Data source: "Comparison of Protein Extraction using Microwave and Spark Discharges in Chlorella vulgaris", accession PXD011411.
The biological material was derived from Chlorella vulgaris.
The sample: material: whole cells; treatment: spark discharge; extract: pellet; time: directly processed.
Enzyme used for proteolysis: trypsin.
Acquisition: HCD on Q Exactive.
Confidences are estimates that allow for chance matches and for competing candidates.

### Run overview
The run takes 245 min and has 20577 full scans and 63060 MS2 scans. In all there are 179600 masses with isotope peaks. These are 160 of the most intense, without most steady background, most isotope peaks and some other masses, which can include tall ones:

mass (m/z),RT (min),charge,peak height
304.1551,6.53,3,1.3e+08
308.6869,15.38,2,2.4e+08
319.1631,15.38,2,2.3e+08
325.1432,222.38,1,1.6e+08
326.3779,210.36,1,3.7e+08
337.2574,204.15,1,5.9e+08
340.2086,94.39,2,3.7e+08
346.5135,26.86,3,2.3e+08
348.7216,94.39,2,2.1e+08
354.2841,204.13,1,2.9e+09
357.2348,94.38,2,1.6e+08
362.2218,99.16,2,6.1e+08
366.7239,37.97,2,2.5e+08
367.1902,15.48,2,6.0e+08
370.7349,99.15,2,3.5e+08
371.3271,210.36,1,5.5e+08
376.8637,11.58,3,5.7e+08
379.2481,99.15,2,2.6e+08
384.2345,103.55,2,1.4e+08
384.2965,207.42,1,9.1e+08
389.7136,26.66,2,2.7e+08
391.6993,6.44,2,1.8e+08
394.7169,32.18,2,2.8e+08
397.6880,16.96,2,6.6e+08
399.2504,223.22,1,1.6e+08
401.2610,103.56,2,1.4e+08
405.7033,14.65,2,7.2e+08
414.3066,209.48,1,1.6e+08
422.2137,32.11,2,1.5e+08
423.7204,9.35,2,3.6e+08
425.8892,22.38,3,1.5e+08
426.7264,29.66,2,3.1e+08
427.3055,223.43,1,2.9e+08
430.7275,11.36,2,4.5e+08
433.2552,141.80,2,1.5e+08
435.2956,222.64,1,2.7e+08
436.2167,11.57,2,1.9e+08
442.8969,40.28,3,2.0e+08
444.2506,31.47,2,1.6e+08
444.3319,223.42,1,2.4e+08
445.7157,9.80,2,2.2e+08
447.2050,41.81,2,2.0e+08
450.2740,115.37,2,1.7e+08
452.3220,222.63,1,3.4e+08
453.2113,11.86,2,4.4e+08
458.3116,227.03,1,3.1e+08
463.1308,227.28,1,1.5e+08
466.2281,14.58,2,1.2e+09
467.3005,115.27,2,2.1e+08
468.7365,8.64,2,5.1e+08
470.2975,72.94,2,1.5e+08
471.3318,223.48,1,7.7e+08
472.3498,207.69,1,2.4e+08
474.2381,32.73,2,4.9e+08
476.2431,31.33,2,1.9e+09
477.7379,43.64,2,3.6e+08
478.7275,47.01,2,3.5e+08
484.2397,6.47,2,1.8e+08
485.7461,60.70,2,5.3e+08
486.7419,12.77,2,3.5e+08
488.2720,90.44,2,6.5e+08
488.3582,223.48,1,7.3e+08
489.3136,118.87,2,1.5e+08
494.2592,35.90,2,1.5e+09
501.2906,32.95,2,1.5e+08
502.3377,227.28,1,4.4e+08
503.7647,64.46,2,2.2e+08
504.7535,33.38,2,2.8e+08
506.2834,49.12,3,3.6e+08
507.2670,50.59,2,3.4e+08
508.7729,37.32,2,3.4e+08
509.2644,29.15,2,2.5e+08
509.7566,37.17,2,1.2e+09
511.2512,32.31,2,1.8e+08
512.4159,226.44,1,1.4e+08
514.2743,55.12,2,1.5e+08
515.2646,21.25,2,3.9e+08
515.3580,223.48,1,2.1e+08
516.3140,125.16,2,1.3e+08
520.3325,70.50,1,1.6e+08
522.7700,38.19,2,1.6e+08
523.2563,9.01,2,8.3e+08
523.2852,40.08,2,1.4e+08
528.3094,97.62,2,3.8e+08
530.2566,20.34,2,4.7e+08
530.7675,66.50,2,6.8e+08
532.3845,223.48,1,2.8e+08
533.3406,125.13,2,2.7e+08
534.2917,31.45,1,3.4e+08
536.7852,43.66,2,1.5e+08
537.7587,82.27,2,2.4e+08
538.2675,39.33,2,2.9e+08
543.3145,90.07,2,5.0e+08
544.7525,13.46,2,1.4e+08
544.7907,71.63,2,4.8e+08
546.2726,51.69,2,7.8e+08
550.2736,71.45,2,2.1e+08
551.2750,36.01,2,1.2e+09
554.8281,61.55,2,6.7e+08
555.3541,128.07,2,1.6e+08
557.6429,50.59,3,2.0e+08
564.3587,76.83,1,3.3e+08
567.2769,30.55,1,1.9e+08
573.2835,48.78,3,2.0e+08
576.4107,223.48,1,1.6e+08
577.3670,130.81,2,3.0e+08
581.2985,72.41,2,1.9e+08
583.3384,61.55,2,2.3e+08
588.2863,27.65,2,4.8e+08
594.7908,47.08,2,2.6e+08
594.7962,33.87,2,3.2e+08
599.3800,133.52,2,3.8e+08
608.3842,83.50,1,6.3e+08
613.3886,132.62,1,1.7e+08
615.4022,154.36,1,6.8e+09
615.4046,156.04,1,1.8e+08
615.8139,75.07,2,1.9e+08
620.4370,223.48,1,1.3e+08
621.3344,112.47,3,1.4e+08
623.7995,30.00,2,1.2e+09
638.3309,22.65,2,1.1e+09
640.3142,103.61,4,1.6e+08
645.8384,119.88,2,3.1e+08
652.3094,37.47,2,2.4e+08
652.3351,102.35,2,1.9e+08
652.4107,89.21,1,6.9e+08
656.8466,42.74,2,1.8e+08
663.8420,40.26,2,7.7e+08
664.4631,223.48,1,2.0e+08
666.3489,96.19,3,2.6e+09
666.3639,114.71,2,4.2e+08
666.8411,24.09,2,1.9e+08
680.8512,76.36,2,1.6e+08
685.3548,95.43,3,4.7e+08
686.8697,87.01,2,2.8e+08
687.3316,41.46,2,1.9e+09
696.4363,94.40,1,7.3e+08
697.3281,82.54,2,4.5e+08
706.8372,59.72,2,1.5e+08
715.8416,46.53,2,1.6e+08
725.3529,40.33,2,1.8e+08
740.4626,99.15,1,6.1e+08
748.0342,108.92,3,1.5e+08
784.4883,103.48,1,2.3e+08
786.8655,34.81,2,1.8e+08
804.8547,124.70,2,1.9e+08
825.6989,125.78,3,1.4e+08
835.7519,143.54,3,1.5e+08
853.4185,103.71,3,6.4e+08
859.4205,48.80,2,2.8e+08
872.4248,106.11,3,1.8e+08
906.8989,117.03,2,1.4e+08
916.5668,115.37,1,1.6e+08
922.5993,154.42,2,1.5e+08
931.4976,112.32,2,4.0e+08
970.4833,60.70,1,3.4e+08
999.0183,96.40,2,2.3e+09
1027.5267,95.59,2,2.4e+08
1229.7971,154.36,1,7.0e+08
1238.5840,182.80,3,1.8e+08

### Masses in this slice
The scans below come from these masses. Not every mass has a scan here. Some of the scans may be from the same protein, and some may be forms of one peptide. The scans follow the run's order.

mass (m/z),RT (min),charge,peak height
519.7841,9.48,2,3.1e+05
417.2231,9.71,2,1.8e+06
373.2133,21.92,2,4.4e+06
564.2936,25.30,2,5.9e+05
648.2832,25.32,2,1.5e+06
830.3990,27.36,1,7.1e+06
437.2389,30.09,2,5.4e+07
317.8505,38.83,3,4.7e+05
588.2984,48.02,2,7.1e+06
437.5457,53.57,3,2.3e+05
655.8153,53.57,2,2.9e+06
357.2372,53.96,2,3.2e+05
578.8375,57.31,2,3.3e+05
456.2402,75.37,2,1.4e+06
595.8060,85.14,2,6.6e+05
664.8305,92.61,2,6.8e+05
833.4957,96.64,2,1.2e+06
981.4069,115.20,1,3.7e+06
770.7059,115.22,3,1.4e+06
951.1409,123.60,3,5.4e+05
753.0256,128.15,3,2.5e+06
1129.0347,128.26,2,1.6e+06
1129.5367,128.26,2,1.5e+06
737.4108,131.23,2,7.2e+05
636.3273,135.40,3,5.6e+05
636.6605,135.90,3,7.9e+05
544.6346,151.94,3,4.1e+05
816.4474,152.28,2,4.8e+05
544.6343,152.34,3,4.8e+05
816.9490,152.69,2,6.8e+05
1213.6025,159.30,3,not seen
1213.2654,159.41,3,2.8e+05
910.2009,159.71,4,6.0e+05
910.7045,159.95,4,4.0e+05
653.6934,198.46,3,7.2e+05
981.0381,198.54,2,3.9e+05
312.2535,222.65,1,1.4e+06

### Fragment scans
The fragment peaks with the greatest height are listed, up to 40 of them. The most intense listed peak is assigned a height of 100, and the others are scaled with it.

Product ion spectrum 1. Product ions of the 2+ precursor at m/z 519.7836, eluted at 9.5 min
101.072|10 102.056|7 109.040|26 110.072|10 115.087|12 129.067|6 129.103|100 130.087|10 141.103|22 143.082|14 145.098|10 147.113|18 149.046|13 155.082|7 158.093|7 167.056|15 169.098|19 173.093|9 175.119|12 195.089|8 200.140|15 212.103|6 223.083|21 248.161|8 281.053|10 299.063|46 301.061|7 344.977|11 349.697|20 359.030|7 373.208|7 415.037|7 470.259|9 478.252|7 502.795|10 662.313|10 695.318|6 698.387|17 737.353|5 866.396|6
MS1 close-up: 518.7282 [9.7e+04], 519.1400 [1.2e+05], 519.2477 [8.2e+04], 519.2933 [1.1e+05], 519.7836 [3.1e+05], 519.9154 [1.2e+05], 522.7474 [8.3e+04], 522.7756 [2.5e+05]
Proposed peptide: TAPAPASQPAK, 60%
Protein: C3H1-type domain-containing protein (D9Q98_000667, A0A9D4TYK3), if the peptide is right
Matched peaks: y1 +K (147.113), y7 (698.387), y7^2 (349.697), b2 +TA (173.093), y1-H2O (129.103), y1-NH3 (130.087), y2-H2O (200.140), b2-H2O (155.082), a2 (145.098), Imm-Q (101.072)

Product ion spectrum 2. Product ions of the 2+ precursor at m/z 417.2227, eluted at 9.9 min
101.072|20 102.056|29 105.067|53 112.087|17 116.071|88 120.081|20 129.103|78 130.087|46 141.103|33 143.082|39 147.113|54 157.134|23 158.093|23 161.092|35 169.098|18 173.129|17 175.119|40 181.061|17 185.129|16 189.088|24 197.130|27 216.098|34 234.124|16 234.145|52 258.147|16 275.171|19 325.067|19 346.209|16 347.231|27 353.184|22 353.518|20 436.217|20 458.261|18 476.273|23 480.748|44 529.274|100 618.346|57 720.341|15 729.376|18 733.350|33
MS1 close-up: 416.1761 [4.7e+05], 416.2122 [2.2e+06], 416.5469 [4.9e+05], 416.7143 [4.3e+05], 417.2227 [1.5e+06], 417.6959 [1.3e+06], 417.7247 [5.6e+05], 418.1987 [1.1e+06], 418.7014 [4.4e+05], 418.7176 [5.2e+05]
Proposed peptide: SQASALEK, 40%
Protein: Malate dehydrogenase (D9Q98_009161, A0A9D4TPA7), if the peptide is right
Matched peaks: y1 +K (147.113), y6 (618.346), b2 +SQ (216.098), y1-H2O (129.103), y1-NH3 (130.087), y2-H2O (258.147), y7-NH3 (729.376), Imm-Q (101.072), Imm-E (102.056)

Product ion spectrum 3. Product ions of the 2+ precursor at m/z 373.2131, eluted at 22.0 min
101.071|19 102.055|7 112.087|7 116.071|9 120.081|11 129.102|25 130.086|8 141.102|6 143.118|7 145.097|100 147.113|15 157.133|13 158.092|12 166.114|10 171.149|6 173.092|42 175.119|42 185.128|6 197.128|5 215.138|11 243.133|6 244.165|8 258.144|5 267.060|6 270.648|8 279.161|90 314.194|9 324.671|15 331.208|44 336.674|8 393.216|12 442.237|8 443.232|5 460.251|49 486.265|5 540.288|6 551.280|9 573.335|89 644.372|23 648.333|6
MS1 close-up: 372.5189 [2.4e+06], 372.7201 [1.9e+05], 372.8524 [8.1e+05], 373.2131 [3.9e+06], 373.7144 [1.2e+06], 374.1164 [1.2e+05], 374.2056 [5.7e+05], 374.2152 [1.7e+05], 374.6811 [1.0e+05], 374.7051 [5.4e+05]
Proposed peptide: TALEGVR, 99%
Protein: Malate dehydrogenase (D9Q98_009161, A0A9D4TPA7)
Matched peaks: y1 +R (175.119), y3 +GV (331.208), y4 +E (460.251), y5 +L (573.335), y6 +A (644.372), b2 +TA (173.092), y1-NH3 (158.092), y4-H2O (442.237), a2 (145.097), int(AL-CO) (157.133), int(AL) (185.128), int(LE-CO) (215.138), int(LE) (243.133), Imm-E (102.055), Imm-R-NH3 (112.087)

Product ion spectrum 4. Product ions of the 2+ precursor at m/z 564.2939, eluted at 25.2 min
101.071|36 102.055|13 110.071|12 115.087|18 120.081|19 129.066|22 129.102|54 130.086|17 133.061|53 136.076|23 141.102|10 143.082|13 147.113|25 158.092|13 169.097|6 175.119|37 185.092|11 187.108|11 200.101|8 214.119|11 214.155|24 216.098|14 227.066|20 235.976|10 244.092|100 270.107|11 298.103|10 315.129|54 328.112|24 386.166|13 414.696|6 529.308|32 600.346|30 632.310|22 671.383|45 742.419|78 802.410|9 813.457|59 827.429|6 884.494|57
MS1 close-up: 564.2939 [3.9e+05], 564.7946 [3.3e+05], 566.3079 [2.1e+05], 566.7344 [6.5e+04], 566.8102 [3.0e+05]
Proposed peptide: DQAAAAAPVASR, 99%
Protein: C3H1-type domain-containing protein (D9Q98_000667, A0A9D4TYK3)
Matched peaks: y1 +R (175.119), y5 (529.308), y6 +A (600.346), y7 +A (671.383), y8 +A (742.419), y9 +A (813.457), y10 +A (884.494), b2 +DQ (244.092), b3 +A (315.129), b4 +A (386.166), y1-NH3 (158.092), b2-NH3 (227.066), b3-NH3 (298.103), a2 (216.098), int(AA-CO) (115.087), int(AP-CO) (141.102), int(AA) (143.082), int(AP) (169.097), int(QA) (200.101), int(AAA) (214.119), Imm-Q (101.071)

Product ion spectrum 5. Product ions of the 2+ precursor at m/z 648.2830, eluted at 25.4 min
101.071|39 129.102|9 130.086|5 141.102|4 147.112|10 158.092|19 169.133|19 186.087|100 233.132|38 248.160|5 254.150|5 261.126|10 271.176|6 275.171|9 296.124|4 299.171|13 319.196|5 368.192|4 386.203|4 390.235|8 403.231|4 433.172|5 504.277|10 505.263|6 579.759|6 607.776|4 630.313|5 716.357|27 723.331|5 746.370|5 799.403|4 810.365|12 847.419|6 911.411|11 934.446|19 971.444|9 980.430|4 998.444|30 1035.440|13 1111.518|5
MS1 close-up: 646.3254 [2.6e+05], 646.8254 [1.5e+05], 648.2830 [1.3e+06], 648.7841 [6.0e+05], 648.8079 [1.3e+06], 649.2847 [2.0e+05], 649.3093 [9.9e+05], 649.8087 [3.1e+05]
Proposed peptide: M(ox)LGDM(ox)PDTQGAK, 99%
Protein: ATP synthase subunit gamma, mitochondrial (D9Q98_009548, A0A9D4YSG8)
Matched peaks: y1 +K (147.112), y3 +GA (275.171), y4 +Q (403.231), y5 +T (504.277), y7 +PD (716.357), y10 +GDM(ox) (1035.440), b2 +M(ox)L (261.126), b4 +GD (433.172), y1-H2O (129.102), y1-NH3 (130.086), y4-NH3 (386.203), y10-CH4SO (971.444), b3-CH4SO (254.150), a2 (233.132), Imm-Q (101.071)

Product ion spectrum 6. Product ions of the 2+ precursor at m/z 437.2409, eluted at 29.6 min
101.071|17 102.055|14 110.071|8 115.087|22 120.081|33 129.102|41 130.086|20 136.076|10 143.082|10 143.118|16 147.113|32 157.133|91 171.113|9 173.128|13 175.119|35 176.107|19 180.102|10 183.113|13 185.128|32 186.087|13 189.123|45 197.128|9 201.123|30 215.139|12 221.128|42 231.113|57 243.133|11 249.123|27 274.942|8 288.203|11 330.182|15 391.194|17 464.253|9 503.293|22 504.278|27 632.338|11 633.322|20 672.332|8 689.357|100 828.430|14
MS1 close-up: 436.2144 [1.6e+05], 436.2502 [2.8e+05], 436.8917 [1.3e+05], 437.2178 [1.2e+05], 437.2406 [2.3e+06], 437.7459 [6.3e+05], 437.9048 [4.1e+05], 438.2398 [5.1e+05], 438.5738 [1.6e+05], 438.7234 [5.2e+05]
Proposed peptide: ALGQLSER, 95%
Protein: Malate dehydrogenase (D9Q98_009161, A0A9D4TPA7)
Matched peaks: y1 +R (175.119), y3 +SE (391.194), y4 +L (504.278), y5 +Q (632.338), y6 +G (689.357), b2 +AL (185.128), y6-NH3 (672.332), a2 (157.133), Imm-Q (101.071), Imm-E (102.055)

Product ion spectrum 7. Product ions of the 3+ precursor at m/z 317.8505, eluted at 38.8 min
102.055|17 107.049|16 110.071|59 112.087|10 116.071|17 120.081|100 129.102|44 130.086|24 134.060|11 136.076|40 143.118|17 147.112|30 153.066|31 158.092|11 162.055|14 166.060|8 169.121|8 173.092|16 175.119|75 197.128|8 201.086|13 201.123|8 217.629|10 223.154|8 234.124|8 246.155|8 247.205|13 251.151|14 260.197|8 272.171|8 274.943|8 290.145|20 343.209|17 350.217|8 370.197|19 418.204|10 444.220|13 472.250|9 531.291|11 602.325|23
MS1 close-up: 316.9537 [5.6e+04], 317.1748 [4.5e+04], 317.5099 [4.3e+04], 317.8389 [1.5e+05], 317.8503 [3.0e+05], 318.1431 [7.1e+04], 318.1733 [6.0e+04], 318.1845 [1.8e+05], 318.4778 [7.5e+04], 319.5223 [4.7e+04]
Proposed peptide: VLHAINER, 90%
Protein: Shikimate kinase (D9Q98_000888, A0A9D4Z223)
Matched peaks: y1 +R (175.119), y3 +NE (418.204), y4 +I (531.291), y5 +A (602.325), y6^2 +H (370.197), b3 +VLH (350.217), y1-NH3 (158.092), Imm-E (102.055), Imm-H (110.071), Imm-R-NH3 (112.087)

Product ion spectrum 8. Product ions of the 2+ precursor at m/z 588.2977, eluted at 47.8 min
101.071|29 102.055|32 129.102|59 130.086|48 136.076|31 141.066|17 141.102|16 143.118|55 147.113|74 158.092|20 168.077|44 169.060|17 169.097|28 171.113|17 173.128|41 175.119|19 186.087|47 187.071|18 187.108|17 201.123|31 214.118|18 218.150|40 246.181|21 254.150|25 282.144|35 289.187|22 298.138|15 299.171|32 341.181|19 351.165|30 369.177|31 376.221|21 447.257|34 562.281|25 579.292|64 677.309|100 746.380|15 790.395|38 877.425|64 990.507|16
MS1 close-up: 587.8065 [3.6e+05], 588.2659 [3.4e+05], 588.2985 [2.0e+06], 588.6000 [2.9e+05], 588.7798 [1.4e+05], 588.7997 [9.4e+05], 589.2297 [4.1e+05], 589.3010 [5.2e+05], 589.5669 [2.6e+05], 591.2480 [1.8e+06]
Proposed peptide: QGLSIDDASAAK, 99%
Protein: Malate dehydrogenase (D9Q98_009161, A0A9D4TPA7)
Matched peaks: y1 +K (147.113), y2 +A (218.150), y3 +A (289.187), y4 +S (376.221), y5 +A (447.257), y6 +D (562.281), y7 +D (677.309), y8 +I (790.395), y9 +S (877.425), y10 +L (990.507), b2 +QG (186.087), b3 +L (299.171), y1-H2O (129.102), y1-NH3 (130.086), y2-NH3 (201.123), b2-H2O (168.077), b2-NH3 (169.060), b3-NH3 (282.144), b4-NH3 (369.177), a1 (101.071), a2 (158.092), precursor-H2O^2 (579.292), int(GL-CO) (143.118), int(GL) (171.113), int(DA) (187.071)

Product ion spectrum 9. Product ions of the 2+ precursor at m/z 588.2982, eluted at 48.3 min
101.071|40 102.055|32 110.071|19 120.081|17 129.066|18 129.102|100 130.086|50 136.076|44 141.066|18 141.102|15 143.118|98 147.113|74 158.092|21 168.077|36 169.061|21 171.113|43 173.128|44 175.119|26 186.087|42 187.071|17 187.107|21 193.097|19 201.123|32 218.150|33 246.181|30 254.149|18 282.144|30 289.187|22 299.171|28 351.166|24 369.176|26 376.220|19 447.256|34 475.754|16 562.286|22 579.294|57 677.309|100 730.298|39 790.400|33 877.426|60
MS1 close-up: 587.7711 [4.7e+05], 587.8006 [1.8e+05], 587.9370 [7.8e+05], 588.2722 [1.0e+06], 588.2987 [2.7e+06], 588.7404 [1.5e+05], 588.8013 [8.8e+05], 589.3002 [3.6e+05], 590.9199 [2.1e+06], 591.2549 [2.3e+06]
The same precursor as scan 8. Recurring here: that scan's y2, y3, y4, y5, y6, y7, y8 and y9.
Proposed peptide: QGLSIDDASAAK, 99%
Protein: Malate dehydrogenase (D9Q98_009161, A0A9D4TPA7)
Matched peaks: y1 +K (147.113), y2 +A (218.150), y3 +A (289.187), y4 +S (376.220), y5 +A (447.256), y6 +D (562.286), y7 +D (677.309), y8 +I (790.400), y9 +S (877.426), b2 +QG (186.087), b3 +L (299.171), y1-H2O (129.102), y1-NH3 (130.086), y2-NH3 (201.123), b2-H2O (168.077), b2-NH3 (169.061), b3-NH3 (282.144), b4-NH3 (369.176), a1 (101.071), a2 (158.092), precursor-H2O^2 (579.294), int(GL-CO) (143.118), int(GL) (171.113), int(DA) (187.071)

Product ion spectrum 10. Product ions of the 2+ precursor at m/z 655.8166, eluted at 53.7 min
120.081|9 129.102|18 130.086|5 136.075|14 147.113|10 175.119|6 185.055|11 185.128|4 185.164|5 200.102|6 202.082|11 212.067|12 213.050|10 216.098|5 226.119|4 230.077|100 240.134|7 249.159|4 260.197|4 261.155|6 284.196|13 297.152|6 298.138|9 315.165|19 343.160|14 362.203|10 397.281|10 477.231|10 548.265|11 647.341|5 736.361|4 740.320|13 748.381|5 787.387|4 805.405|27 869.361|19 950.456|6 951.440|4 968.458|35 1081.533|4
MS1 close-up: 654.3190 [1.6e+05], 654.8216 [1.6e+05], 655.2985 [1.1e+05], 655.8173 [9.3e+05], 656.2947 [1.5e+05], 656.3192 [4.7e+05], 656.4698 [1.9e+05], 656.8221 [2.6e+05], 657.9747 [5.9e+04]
Proposed peptide: DNIYGTVADTNK, 99%
Protein: ATP synthase subunit gamma, mitochondrial (D9Q98_009548, A0A9D4YSG8)
Matched peaks: y1 +K (147.113), y2 +N (261.155), y3 +T (362.203), y4 +D (477.231), y5 +A (548.265), y6 +V (647.341), y7 +T (748.381), y8 +G (805.405), y9 +Y (968.458), b2 +DN (230.077), b3 +I (343.160), y1-H2O (129.102), y1-NH3 (130.086), y8-H2O (787.387), y9-H2O (950.456), y9-NH3 (951.440), b2-H2O (212.067), b2-NH3 (213.050), a2 (202.082), a3 (315.165), int(TN) (216.098), Imm-Y (136.075)

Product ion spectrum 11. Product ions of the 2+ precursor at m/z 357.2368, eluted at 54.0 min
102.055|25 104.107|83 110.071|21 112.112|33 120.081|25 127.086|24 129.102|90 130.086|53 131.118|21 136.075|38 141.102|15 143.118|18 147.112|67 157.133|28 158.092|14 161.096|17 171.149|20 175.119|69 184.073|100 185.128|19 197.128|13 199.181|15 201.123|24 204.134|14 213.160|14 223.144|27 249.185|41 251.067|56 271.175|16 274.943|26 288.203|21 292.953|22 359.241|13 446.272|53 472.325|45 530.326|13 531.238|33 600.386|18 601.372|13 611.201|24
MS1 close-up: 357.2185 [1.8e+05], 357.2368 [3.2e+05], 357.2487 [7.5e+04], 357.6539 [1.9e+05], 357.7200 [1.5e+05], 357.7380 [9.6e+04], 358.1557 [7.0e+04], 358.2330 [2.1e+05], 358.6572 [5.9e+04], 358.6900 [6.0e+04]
Proposed peptide: AGLALLR, 40%; alternatively AGIALLR, 10%
Protein: ATP synthase subunit gamma, mitochondrial (D9Q98_009548, A0A9D4YSG8), if the peptide is right
Matched peaks (top candidate): y1 +R (175.119), y2 +L (288.203), y4 +AL (472.325), y1-NH3 (158.092), y2-NH3 (271.175)

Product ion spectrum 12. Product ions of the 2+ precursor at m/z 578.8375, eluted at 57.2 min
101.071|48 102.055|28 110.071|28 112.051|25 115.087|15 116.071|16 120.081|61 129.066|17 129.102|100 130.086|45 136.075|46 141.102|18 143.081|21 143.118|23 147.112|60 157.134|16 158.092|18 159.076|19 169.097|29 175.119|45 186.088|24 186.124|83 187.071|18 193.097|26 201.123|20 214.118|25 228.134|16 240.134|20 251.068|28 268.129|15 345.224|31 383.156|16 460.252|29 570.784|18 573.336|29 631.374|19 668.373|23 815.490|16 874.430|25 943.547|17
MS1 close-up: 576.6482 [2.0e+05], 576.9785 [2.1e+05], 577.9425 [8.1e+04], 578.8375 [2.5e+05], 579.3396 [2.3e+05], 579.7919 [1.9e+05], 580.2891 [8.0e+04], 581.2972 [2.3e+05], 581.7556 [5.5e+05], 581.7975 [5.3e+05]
Proposed peptide: NVQALTQAAIK, 90%
Protein: Uncharacterized protein (D9Q98_001643, A0A9D4TUY7)
Matched peaks: y1 +K (147.112), y6 (631.374), y8 +AL (815.490), y9 +Q (943.547), b2 +NV (214.118), y1-H2O (129.102), y1-NH3 (130.086), a2 (186.124), Imm-Q (101.071)

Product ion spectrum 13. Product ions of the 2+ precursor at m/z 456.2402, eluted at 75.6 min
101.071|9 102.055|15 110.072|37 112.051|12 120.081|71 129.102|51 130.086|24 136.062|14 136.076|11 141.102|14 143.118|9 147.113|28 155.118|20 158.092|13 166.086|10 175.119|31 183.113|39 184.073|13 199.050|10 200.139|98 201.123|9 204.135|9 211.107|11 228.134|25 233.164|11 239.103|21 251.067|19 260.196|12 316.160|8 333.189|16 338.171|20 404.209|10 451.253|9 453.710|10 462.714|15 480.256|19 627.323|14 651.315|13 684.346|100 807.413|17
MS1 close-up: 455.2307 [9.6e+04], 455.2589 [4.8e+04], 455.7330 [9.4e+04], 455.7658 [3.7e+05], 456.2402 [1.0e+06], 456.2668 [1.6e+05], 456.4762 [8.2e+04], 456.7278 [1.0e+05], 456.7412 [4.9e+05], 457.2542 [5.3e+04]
Proposed peptide: NLGFFGTR, 99%
Protein: Uncharacterized protein (D9Q98_000755, A0A9D4TYN1)
Matched peaks: y1 +R (175.119), y3 +GT (333.189), y4 +F (480.256), y5 +F (627.323), y6 +G (684.346), b2 +NL (228.134), y1-NH3 (158.092), y3-NH3 (316.160), b2-NH3 (211.107), a2 (200.139), Imm-F (120.081)

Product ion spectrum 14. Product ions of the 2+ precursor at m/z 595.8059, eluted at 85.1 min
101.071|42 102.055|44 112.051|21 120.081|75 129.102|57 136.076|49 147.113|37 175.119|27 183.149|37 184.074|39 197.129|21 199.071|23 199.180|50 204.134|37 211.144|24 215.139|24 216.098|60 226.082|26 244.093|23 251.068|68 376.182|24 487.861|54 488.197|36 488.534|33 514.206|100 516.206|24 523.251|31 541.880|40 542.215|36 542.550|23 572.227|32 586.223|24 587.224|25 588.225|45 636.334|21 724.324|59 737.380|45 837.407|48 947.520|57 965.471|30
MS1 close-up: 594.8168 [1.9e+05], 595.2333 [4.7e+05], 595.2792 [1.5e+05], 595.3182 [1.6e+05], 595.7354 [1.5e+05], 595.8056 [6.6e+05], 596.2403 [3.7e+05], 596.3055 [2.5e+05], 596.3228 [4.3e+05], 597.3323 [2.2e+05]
Proposed peptide: NEPLTLFGDGK, 99%
Protein: UDP-glucuronate decarboxylase (D9Q98_002755, A0A9D4YZ55)
Matched peaks: y1 +K (147.113), y2 +G (204.134), y4 +GD (376.182), y5 +F (523.251), y6 +L (636.334), y7 +T (737.380), y9 +PL (947.520), b2 +NE (244.093), y1-H2O (129.102), b2-H2O (226.082), a2 (216.098), Imm-E (102.055), Imm-F (120.081)

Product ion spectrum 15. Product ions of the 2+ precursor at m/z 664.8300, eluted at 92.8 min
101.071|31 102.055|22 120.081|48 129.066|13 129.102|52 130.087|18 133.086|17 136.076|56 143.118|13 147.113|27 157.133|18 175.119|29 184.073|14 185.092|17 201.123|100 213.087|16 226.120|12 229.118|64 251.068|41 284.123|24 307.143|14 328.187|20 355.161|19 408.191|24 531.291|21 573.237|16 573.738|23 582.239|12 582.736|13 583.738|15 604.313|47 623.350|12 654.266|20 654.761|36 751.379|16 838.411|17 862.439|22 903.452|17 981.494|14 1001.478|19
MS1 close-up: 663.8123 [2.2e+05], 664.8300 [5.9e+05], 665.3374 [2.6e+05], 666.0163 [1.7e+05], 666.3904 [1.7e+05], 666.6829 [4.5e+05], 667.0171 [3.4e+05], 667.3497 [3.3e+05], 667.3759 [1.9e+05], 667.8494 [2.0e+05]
Proposed peptide: DIVYSFPVTC(cam)K, 99%
Protein: Malate dehydrogenase (D9Q98_009161, A0A9D4TPA7)
Matched peaks: y1 +K (147.113), y2 +C(cam) (307.143), y3 +T (408.191), y5 +PV (604.313), y6 +F (751.379), y7 +S (838.411), y8 +Y (1001.478), b2 +DI (229.118), b3 +V (328.187), y1-H2O (129.102), y1-NH3 (130.087), b8-H2O (903.452), a2 (201.123), Imm-F (120.081), Imm-Y (136.076)

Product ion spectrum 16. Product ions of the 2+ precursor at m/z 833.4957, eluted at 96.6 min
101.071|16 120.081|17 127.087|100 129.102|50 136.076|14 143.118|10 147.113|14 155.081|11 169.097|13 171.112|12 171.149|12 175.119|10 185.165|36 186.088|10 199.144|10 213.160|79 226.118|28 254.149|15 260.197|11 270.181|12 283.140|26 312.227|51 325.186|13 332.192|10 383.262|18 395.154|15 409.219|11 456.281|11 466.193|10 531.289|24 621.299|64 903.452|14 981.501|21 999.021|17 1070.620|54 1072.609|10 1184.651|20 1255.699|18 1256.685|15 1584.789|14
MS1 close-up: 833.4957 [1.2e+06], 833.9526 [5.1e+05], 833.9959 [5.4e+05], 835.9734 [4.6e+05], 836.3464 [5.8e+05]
Proposed peptide: VLVVANPANTNSLILK, 90%
Protein: Malate dehydrogenase (D9Q98_009161, A0A9D4TPA7)
Matched peaks: y1 +K (147.113), y2 +L (260.197), y10 (1070.620), y12 +AN (1255.699), b2 +VL (213.160), b3 +V (312.227), y1-H2O (129.102), a2 (185.165), int(VVA) (270.181), int(ANP) (283.140), int(LVVA) (383.262)

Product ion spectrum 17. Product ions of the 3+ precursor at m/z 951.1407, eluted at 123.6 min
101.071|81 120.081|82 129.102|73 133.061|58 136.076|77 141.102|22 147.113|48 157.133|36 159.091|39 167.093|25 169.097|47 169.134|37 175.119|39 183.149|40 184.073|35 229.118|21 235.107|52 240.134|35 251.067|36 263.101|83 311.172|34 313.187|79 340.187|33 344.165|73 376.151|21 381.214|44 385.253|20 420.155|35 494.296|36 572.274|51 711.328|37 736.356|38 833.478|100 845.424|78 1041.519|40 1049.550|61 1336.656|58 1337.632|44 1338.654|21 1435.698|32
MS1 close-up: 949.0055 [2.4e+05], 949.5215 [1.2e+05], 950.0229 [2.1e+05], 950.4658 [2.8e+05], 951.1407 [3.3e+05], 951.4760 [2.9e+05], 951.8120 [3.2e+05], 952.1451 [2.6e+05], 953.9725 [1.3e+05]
Proposed peptide: ALQISM(ox)NAPVM(ox)VEVGTETDPLEIAYK, 90%
Protein: RPB6 homolog (D9Q98_002897, A0A9D4YZK1)
Matched peaks: y1 +K (147.113), y3 +AY (381.214), y4 +I (494.296), y7 +PLE (833.478), y9 +TD (1049.550), y12 +GTE (1336.656), b3 +ALQ (313.187), b8 (845.424), y1-H2O (129.102), a2 (157.133), int(PLE) (340.187), int(PVM(ox)) (344.165), int(M(ox)VE) (376.151), int(SM(ox)NA) (420.155), int(PVM(ox)VE) (572.274), Imm-Q (101.071), Imm-Y (136.076)

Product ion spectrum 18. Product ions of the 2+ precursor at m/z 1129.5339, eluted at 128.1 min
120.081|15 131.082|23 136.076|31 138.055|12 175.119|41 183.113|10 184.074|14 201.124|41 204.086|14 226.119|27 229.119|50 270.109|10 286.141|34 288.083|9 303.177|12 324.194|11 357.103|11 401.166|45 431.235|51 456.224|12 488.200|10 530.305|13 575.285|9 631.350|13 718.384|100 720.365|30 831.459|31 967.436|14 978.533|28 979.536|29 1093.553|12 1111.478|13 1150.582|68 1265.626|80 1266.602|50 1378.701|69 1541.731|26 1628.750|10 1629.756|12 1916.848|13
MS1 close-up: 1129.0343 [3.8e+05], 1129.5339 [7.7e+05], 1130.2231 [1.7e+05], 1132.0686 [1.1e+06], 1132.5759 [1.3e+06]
Proposed peptide: EVIGDDSYLDGDFISTVQQR via the M+1 peak, 99%
Protein: Malate dehydrogenase (D9Q98_009161, A0A9D4TPA7)
Matched peaks: y1 +R (175.119), y2 +Q (303.177), y3 +Q (431.235), y4 +V (530.305), y5 +T (631.350), y6 +S (718.384), y7 +I (831.459), y8 +F (978.533), y9 +D (1093.553), y10 +G (1150.582), y11 +D (1265.626), y12 +L (1378.701), b2 +EV (229.119), b3-H2O (324.194), a2 (201.124), int(IGD) (286.141), int(GDD) (288.083), int(IGDD) (401.166), Imm-F (120.081), Imm-Y (136.076), y8 isotope (979.536)

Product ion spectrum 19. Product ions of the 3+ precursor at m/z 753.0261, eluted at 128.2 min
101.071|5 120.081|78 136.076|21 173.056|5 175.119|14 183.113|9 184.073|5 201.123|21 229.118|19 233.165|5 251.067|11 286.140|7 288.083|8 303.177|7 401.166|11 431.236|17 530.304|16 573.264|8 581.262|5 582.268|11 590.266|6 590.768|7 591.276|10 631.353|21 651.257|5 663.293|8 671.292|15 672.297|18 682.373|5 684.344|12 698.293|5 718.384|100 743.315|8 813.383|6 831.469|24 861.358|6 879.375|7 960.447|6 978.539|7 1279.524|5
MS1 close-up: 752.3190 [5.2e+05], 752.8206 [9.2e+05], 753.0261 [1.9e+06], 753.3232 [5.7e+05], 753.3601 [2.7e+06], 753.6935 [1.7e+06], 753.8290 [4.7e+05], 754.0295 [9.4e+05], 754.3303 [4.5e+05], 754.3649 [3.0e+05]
Proposed peptide: EVIGDDSYLDGDFISTVQQR, 99%
Protein: Malate dehydrogenase (D9Q98_009161, A0A9D4TPA7)
Matched peaks: y1 +R (175.119), y2 +Q (303.177), y3 +Q (431.236), y4 +V (530.304), y5 +T (631.353), y6 +S (718.384), y7 +I (831.469), y8 +F (978.539), b2 +EV (229.118), b8 (879.375), b12 (1279.524), b7-H2O (698.293), b8-H2O (861.358), a2 (201.123), int(GD) (173.056), int(IGD) (286.140), int(GDD) (288.083), int(IGDD) (401.166), Imm-Q (101.071), Imm-F (120.081), Imm-Y (136.076)

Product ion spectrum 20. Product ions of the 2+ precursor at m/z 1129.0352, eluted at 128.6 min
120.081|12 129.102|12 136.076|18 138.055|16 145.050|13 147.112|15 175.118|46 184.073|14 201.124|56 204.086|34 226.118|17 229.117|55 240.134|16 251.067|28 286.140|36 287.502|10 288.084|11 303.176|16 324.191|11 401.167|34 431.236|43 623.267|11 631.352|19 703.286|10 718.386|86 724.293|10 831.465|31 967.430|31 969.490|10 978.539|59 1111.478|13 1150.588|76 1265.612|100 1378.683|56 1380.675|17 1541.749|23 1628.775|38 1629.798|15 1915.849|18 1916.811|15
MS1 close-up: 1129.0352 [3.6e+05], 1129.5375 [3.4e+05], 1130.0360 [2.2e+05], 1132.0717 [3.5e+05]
The same neutral mass as scan 19, in a different charge state and at about the same time. Shared peaks include scan 19's b2, y1, y2, y3, y5, y6, y7 and y8.
Proposed peptide: EVIGDDSYLDGDFISTVQQR, 99%
Protein: Malate dehydrogenase (D9Q98_009161, A0A9D4TPA7)
Matched peaks: y1 +R (175.118), y2 +Q (303.176), y3 +Q (431.236), y5 +TV (631.352), y6 +S (718.386), y7 +I (831.465), y8 +F (978.539), y10 +GD (1150.588), y11 +D (1265.612), y12 +L (1378.683), y13 +Y (1541.749), y14 +S (1628.775), y17 +GDD (1915.849), b2 +EV (229.117), b3-H2O (324.191), a2 (201.124), int(IGD) (286.140), int(GDD) (288.084), int(IGDD) (401.167), Imm-F (120.081), Imm-Y (136.076)

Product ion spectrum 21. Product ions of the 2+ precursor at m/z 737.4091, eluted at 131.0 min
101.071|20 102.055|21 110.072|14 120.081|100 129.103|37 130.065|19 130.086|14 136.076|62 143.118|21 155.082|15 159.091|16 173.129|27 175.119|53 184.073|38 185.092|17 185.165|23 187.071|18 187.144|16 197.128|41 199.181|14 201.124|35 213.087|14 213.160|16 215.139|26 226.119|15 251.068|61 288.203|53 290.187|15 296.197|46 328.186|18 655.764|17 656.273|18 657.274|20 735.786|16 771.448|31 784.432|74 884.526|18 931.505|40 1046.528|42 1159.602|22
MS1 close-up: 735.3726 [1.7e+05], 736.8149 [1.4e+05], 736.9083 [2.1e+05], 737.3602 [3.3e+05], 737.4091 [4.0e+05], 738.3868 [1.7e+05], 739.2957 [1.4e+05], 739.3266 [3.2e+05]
Proposed peptide: LTVLDFPGNLDLR via the M+1 peak, 99%
Protein: Uncharacterized protein (D9Q98_001643, A0A9D4TUY7)
Matched peaks: y1 +R (175.119), y2 +L (288.203), y7 (784.432), y8 +F (931.505), y9 +D (1046.528), y10 +L (1159.602), b2 +LT (215.139), b2-H2O (197.128), b3-H2O (296.197), a2 (187.144), int(PG) (155.082), int(TV-CO) (173.129), int(VL-CO) (185.165), int(TV) (201.124), int(VL) (213.160), int(VLD) (328.186), Imm-F (120.081)

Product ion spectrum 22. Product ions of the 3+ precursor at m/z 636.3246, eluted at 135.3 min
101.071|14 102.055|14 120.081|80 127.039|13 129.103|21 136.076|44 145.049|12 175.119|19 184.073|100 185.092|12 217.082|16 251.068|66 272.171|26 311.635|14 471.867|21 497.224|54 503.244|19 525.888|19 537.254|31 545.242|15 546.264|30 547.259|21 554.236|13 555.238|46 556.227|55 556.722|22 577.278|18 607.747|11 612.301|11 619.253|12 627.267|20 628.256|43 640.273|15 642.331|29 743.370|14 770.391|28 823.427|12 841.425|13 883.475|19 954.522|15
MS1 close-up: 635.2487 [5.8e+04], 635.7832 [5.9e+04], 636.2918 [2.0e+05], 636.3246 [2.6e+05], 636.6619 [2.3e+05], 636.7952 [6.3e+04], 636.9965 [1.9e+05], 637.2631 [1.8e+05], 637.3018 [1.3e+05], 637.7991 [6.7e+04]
Proposed peptide: TDYLAEFLAIQNQQPR, 90%
Protein: Uncharacterized protein (D9Q98_000755, A0A9D4TYN1)
Matched peaks: y1 +R (175.119), y2 +P (272.171), y5 +NQQ (642.331), y6 +Q (770.391), y7 +I (883.475), b2 +TD (217.082), Imm-Q (101.071), Imm-E (102.055), Imm-F (120.081), Imm-Y (136.076)

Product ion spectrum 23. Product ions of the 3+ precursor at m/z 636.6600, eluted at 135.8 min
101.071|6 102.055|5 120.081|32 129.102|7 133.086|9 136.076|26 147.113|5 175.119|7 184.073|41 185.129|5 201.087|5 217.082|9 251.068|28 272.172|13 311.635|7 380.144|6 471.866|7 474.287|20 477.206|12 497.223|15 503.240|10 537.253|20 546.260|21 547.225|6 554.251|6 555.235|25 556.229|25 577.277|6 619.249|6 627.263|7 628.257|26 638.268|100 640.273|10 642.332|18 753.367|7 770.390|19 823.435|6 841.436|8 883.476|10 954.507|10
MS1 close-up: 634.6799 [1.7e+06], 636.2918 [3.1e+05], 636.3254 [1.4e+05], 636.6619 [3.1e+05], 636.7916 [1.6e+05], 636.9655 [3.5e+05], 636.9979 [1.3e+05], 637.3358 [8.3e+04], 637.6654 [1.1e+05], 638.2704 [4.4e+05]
Proposed peptide: TDYLAEFLAIQNQQPR via the M+1 peak, 99%
Protein: Uncharacterized protein (D9Q98_000755, A0A9D4TYN1)
Matched peaks: y1 +R (175.119), y2 +P (272.172), y5 +NQQ (642.332), y6 +Q (770.390), y7 +I (883.476), y8 +A (954.507), b2 +TD (217.082), b3 +Y (380.144), y6-NH3 (753.367), b5-H2O (546.260), Imm-Q (101.071), Imm-E (102.055), Imm-F (120.081), Imm-Y (136.076)

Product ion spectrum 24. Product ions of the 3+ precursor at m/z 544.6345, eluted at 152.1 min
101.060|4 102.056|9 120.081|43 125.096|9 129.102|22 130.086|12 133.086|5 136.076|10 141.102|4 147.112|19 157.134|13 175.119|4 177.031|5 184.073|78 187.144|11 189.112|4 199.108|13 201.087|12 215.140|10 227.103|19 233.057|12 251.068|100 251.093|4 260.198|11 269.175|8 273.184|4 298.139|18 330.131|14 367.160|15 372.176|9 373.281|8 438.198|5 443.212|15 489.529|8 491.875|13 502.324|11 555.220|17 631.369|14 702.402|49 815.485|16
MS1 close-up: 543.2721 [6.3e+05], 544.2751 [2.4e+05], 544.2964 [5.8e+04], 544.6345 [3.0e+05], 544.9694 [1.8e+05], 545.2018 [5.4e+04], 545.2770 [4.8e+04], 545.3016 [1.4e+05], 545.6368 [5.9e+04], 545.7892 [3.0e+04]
Proposed peptide: ITFPEASAIAEELLK, 99%
Protein: ATP synthase subunit gamma, mitochondrial (D9Q98_009548, A0A9D4YSG8)
Matched peaks: y1 +K (147.112), y2 +L (260.198), y3 +L (373.281), y3^2 (187.144), y4 +E (502.324), y5 +E (631.369), y6 +A (702.402), y7 +I (815.485), b2 +IT (215.140), y1-H2O (129.102), y1-NH3 (130.086), int(PEA) (298.139), int(AEE) (330.131), int(EEL) (372.176), int(IAEE) (443.212), Imm-E (102.056), Imm-F (120.081)

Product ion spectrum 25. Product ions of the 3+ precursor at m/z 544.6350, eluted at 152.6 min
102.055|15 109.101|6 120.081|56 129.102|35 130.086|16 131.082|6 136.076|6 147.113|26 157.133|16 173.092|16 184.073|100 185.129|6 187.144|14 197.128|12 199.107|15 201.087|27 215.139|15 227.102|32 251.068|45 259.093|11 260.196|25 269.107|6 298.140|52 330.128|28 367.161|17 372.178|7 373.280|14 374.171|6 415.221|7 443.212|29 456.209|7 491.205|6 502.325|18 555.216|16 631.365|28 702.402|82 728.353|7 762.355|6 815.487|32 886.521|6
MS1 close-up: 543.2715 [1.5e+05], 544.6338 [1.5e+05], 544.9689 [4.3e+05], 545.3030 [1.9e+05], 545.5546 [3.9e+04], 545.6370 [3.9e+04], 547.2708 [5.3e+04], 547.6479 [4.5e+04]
The same precursor as scan 24. Recurring here: scan 24's y1, y2, y3, y3^2, y4, y5, y6 and y7.
Proposed peptide: ITFPEASAIAEELLK, 99%
Protein: ATP synthase subunit gamma, mitochondrial (D9Q98_009548, A0A9D4YSG8)
Matched peaks: y1 +K (147.113), y2 +L (260.196), y3 +L (373.280), y3^2 (187.144), y4 +E (502.325), y5 +E (631.365), y6 +A (702.402), y7 +I (815.487), y8 +A (886.521), b2 +IT (215.139), y1-H2O (129.102), y1-NH3 (130.086), b2-H2O (197.128), b7-H2O (728.353), int(AI-CO) (157.133), int(EA-CO) (173.092), int(AI) (185.129), int(PE-CO) (199.107), int(EA) (201.087), int(PE) (227.102), int(EE) (259.093), int(PEA) (298.140), int(AEE) (330.128), int(EEL) (372.178), int(FPE) (374.171), int(IAEE) (443.212), int(PEASA) (456.209), Imm-E (102.055), Imm-F (120.081)

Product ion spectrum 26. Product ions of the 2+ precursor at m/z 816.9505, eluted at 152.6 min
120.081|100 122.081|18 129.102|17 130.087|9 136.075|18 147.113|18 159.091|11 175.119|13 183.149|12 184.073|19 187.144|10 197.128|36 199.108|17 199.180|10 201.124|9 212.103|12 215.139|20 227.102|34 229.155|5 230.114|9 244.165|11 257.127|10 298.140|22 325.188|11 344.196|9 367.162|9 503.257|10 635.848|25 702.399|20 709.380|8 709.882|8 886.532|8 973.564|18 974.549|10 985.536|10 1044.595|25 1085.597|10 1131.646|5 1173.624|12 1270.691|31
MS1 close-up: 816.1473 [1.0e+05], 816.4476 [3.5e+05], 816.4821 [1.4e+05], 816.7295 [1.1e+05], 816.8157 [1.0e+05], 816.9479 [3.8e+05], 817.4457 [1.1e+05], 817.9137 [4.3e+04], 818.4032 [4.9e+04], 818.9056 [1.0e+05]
Proposed peptide: ITFPEASAIAEELLK via the M+1 peak, 99%
Protein: ATP synthase subunit gamma, mitochondrial (D9Q98_009548, A0A9D4YSG8)
Matched peaks: y1 +K (147.113), y6 (702.399), y8 +AI (886.532), y9 +S (973.564), y10 +A (1044.595), y11 +E (1173.624), y12 +P (1270.691), y12^2 (635.848), y13^2 +F (709.380), b2 +IT (215.139), y1-H2O (129.102), y1-NH3 (130.087), b2-H2O (197.128), b3-H2O (344.196), a2 (187.144), int(PE-CO) (199.108), int(ASA-H2O) (212.103), int(PE) (227.102), int(ASA) (230.114), int(PEA) (298.140), Imm-F (120.081), y13^2 isotope (709.882)

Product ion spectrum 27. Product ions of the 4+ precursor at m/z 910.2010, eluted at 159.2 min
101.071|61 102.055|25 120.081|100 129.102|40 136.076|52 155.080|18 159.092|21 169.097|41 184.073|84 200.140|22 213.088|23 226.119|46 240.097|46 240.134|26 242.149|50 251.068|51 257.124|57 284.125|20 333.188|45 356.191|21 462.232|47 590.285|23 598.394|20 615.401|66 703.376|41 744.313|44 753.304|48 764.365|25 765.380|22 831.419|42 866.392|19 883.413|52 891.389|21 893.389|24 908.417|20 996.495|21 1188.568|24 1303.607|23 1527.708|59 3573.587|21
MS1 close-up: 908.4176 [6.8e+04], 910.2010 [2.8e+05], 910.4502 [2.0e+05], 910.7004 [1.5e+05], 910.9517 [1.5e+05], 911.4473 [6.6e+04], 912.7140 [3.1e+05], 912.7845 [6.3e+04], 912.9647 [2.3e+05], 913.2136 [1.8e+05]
Proposed peptide: QPAESQELLQQVQQLIEM(ox)PQNDELQLQEASR via the M+1 peak, 80%; alternatively QPAESQELLQQVQQLIEM(ox)PQN(deam)DELQLQEASR, 5%
Protein: Uncharacterized protein (D9Q98_000755, A0A9D4TYN1)
Matched peaks (top candidate): y3 +ASR (333.188), y4 +E (462.232), y5 +Q (590.285), y6 +L (703.376), y7 +Q (831.419), y10 +DEL (1188.568), y13^2 +PQN (764.365), b2 +QP (226.119), b8 (883.413), b9 +L (996.495), b7-NH3 (753.304), b8-NH3 (866.392), a1 (101.071), int(QQV) (356.191), Imm-E (102.055)

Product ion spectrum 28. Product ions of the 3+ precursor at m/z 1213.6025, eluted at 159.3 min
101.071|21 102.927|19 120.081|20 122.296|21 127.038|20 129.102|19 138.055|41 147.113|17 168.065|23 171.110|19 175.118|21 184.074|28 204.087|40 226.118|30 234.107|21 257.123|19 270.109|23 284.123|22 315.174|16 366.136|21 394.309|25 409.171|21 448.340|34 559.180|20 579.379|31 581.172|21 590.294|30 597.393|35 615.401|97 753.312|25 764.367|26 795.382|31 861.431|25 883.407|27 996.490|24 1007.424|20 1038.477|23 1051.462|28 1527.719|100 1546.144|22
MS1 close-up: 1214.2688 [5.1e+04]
Proposed peptide: QPAESQELLQQVQQLIEM(ox)PQNDELQLQEASR via the M+2 peak, 55%
Protein: Uncharacterized protein (D9Q98_000755, A0A9D4TYN1), if the peptide is right
Matched peaks: y1 +R (175.118), y5 (590.294), y13 (1527.719), y13^2 (764.367), b2 +QP (226.118), b8 (883.407), b9 +L (996.490), y3-H2O (315.174), b4-NH3 (409.171), b7-NH3 (753.312), a1 (101.071)

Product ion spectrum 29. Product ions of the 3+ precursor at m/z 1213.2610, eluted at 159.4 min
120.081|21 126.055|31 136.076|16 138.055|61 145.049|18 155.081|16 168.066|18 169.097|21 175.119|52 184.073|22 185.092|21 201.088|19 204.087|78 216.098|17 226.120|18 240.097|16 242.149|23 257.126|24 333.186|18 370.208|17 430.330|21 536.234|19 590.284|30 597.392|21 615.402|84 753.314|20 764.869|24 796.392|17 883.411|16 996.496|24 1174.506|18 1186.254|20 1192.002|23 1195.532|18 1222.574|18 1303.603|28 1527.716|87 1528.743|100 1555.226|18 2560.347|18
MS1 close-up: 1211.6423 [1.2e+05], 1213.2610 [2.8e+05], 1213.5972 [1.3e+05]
Proposed peptide: QPAESQELLQQVQQLIEM(ox)PQN(deam)DELQLQEASR, 50%; alternatively QPAESQELLQQVQQLIEM(ox)PQNDELQ(deam)LQEASR, 15%; alternatively QPAESQELLQQVQQLIEM(ox)PQNDELQLQEASR via the M+1 peak, 5%
Protein: Uncharacterized protein (D9Q98_000755, A0A9D4TYN1), if the peptide is right
Matched peaks (top candidate): y1 +R (175.119), y3 +AS (333.186), y5 +QE (590.284), y11 (1303.603), y13 +PQ (1528.743), y13^2 (764.869), b2 +QP (226.120), b8 (883.411), b9 +L (996.496), b7-NH3 (753.314), int(LQQ) (370.208)

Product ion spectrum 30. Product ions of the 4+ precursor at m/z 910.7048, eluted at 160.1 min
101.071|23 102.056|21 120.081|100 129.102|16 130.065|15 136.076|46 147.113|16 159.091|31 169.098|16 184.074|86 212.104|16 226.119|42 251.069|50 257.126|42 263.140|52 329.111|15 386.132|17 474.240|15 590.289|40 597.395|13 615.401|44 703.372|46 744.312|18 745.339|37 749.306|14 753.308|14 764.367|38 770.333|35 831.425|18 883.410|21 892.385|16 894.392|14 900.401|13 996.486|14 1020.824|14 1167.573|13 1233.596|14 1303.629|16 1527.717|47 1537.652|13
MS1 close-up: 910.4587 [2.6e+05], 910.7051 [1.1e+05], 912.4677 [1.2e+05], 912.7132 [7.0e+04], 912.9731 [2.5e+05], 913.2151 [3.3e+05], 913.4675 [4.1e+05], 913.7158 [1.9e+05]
Proposed peptide: QPAESQELLQQVQQLIEM(ox)PQNDELQLQEASR via the M+3 peak, 85%
Protein: Uncharacterized protein (D9Q98_000755, A0A9D4TYN1)
Matched peaks: y5 (590.289), y6 +L (703.372), y7 +Q (831.425), y13 (1527.717), y13^2 (764.367), b2 +QP (226.119), b7 (770.333), b8 +L (883.410), b9 +L (996.486), b7-NH3 (753.308), a1 (101.071), Imm-E (102.056)

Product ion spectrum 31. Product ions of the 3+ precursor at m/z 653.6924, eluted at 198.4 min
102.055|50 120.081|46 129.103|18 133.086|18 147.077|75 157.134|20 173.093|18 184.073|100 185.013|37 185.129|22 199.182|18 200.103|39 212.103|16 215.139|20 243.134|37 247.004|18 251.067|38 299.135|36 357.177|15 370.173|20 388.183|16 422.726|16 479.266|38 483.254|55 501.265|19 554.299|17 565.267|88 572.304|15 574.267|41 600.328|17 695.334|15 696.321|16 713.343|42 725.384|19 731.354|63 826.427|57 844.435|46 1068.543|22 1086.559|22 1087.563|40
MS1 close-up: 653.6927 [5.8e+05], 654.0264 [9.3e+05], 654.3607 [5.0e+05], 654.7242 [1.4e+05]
Proposed peptide: QASITTELIEIISGATALAG, 90%
Protein: ATP synthase subunit gamma, mitochondrial (D9Q98_009548, A0A9D4YSG8)
Matched peaks: y2 +AG (147.077), b2 +QA (200.103), b5 +SIT (501.265), b7 +TE (731.354), b8 +L (844.435), b10 +IE (1086.559), b5-H2O (483.254), b7-H2O (713.343), b8-H2O (826.427), b10-H2O (1068.543), Imm-E (102.055)

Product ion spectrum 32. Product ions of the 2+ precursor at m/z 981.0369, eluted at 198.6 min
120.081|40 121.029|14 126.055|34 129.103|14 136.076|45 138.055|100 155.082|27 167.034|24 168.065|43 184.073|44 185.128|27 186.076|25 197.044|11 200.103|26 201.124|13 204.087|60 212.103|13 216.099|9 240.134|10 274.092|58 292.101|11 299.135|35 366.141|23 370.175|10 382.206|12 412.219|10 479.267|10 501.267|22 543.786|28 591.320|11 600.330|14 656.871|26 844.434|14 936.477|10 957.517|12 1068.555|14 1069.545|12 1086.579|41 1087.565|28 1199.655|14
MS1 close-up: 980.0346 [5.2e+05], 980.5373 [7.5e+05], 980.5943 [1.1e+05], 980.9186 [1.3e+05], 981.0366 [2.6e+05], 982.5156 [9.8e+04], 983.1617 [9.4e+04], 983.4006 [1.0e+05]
Proposed peptide: QASITTELIEIISGATALAG via the M+2 peak, 90%
Protein: ATP synthase subunit gamma, mitochondrial (D9Q98_009548, A0A9D4YSG8)
Matched peaks: b2 +QA (200.103), b5 +SIT (501.267), b8 +TEL (844.434), b9 +I (957.517), b10 +E (1086.579), b11 +I (1199.655), b4-H2O (382.206), b10-H2O (1068.555), b10-NH3 (1069.545)

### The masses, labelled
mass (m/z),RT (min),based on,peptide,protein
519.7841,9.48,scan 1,TAPAPASQPAK (uncertain),"C3H1-type domain-containing protein (A0A9D4TYK3), if the peptide is right"
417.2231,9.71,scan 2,SQASALEK (only a guess),"Malate dehydrogenase (A0A9D4TPA7), if the peptide is right"
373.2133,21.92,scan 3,TALEGVR,Malate dehydrogenase (A0A9D4TPA7)
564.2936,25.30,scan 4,DQAAAAAPVASR,C3H1-type domain-containing protein (A0A9D4TYK3)
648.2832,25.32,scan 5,M(ox)LGDM(ox)PDTQGAK,"ATP synthase subunit gamma, mitochondrial (A0A9D4YSG8)"
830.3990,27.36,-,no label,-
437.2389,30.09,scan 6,ALGQLSER,Malate dehydrogenase (A0A9D4TPA7)
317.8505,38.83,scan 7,VLHAINER,Shikimate kinase (A0A9D4Z223)
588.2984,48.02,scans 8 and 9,QGLSIDDASAAK,Malate dehydrogenase (A0A9D4TPA7)
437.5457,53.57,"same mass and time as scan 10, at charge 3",DNIYGTVADTNK,"ATP synthase subunit gamma, mitochondrial (A0A9D4YSG8)"
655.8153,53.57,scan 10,DNIYGTVADTNK,"ATP synthase subunit gamma, mitochondrial (A0A9D4YSG8)"
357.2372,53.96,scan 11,AGLALLR (only a guess),"ATP synthase subunit gamma, mitochondrial (A0A9D4YSG8), if the peptide is right"
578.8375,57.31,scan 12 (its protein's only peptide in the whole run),NVQALTQAAIK,Uncharacterized protein (A0A9D4TUY7) (rests on one peptide)
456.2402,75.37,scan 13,NLGFFGTR,Uncharacterized protein (A0A9D4TYN1)
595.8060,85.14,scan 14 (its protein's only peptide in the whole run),NEPLTLFGDGK,UDP-glucuronate decarboxylase (A0A9D4YZ55) (rests on one peptide)
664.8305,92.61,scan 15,DIVYSFPVTC(cam)K,Malate dehydrogenase (A0A9D4TPA7)
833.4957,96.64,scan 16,VLVVANPANTNSLILK,Malate dehydrogenase (A0A9D4TPA7)
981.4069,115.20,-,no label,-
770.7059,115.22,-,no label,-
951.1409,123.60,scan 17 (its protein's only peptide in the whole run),ALQISM(ox)NAPVM(ox)VEVGTETDPLEIAYK,RPB6 homolog (A0A9D4YZK1) (rests on one peptide)
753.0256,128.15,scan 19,EVIGDDSYLDGDFISTVQQR,Malate dehydrogenase (A0A9D4TPA7)
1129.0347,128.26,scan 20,EVIGDDSYLDGDFISTVQQR,Malate dehydrogenase (A0A9D4TPA7)
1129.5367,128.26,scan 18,EVIGDDSYLDGDFISTVQQR via the M+1 peak,Malate dehydrogenase (A0A9D4TPA7)
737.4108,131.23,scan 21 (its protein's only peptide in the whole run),LTVLDFPGNLDLR via the M+1 peak,Uncharacterized protein (A0A9D4TUY7) (rests on one peptide)
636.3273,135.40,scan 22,TDYLAEFLAIQNQQPR,Uncharacterized protein (A0A9D4TYN1)
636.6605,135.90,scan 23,TDYLAEFLAIQNQQPR via the M+1 peak,Uncharacterized protein (A0A9D4TYN1)
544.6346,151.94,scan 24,ITFPEASAIAEELLK,"ATP synthase subunit gamma, mitochondrial (A0A9D4YSG8)"
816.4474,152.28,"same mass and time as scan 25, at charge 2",ITFPEASAIAEELLK,"ATP synthase subunit gamma, mitochondrial (A0A9D4YSG8)"
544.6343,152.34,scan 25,ITFPEASAIAEELLK,"ATP synthase subunit gamma, mitochondrial (A0A9D4YSG8)"
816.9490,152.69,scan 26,ITFPEASAIAEELLK via the M+1 peak,"ATP synthase subunit gamma, mitochondrial (A0A9D4YSG8)"
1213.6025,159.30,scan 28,QPAESQELLQQVQQLIEM(ox)PQNDELQLQEASR via the M+2 peak (uncertain),"Uncharacterized protein (A0A9D4TYN1), if the peptide is right"
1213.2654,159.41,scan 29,QPAESQELLQQVQQLIEM(ox)PQN(deam)DELQLQEASR (uncertain),"Uncharacterized protein (A0A9D4TYN1), if the peptide is right"
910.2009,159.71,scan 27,QPAESQELLQQVQQLIEM(ox)PQNDELQLQEASR via the M+1 peak (uncertain),Uncharacterized protein (A0A9D4TYN1)
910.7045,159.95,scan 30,QPAESQELLQQVQQLIEM(ox)PQNDELQLQEASR via the M+3 peak,Uncharacterized protein (A0A9D4TYN1)
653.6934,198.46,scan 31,QASITTELIEIISGATALAG,"ATP synthase subunit gamma, mitochondrial (A0A9D4YSG8)"
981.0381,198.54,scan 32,QASITTELIEIISGATALAG via the M+2 peak,"ATP synthase subunit gamma, mitochondrial (A0A9D4YSG8)"
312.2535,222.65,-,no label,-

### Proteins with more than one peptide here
- Scans 3, 6, 8, 9, 15, 16, 18, 19 and 20: 6 peptides of Malate dehydrogenase (D9Q98_009161, A0A9D4TPA7). These scans cover residues 49-55, 127-142, 164-171, 208-227, 279-289 and 297-308 of its 328 residues. Scan 2 may belong here too.
- Scans 5, 10, 24, 25, 26, 31 and 32: 4 peptides of ATP synthase subunit gamma, mitochondrial (D9Q98_009548, A0A9D4YSG8). These scans cover residues 94-105, 171-182, 185-199 and 309-328 of its 328 residues. Scan 11 may belong here too.
- Scans 12 and 21: 2 peptides of Uncharacterized protein (D9Q98_001643, A0A9D4TUY7). These scans cover residues 58-70 and 142-152 of its 524 residues.
- Scans 13, 22, 23, 27 and 30: 3 peptides of Uncharacterized protein (D9Q98_000755, A0A9D4TYN1). These scans cover residues 61-84 and 144-174 of its 218 residues. Scans 28 and 29 may belong here too.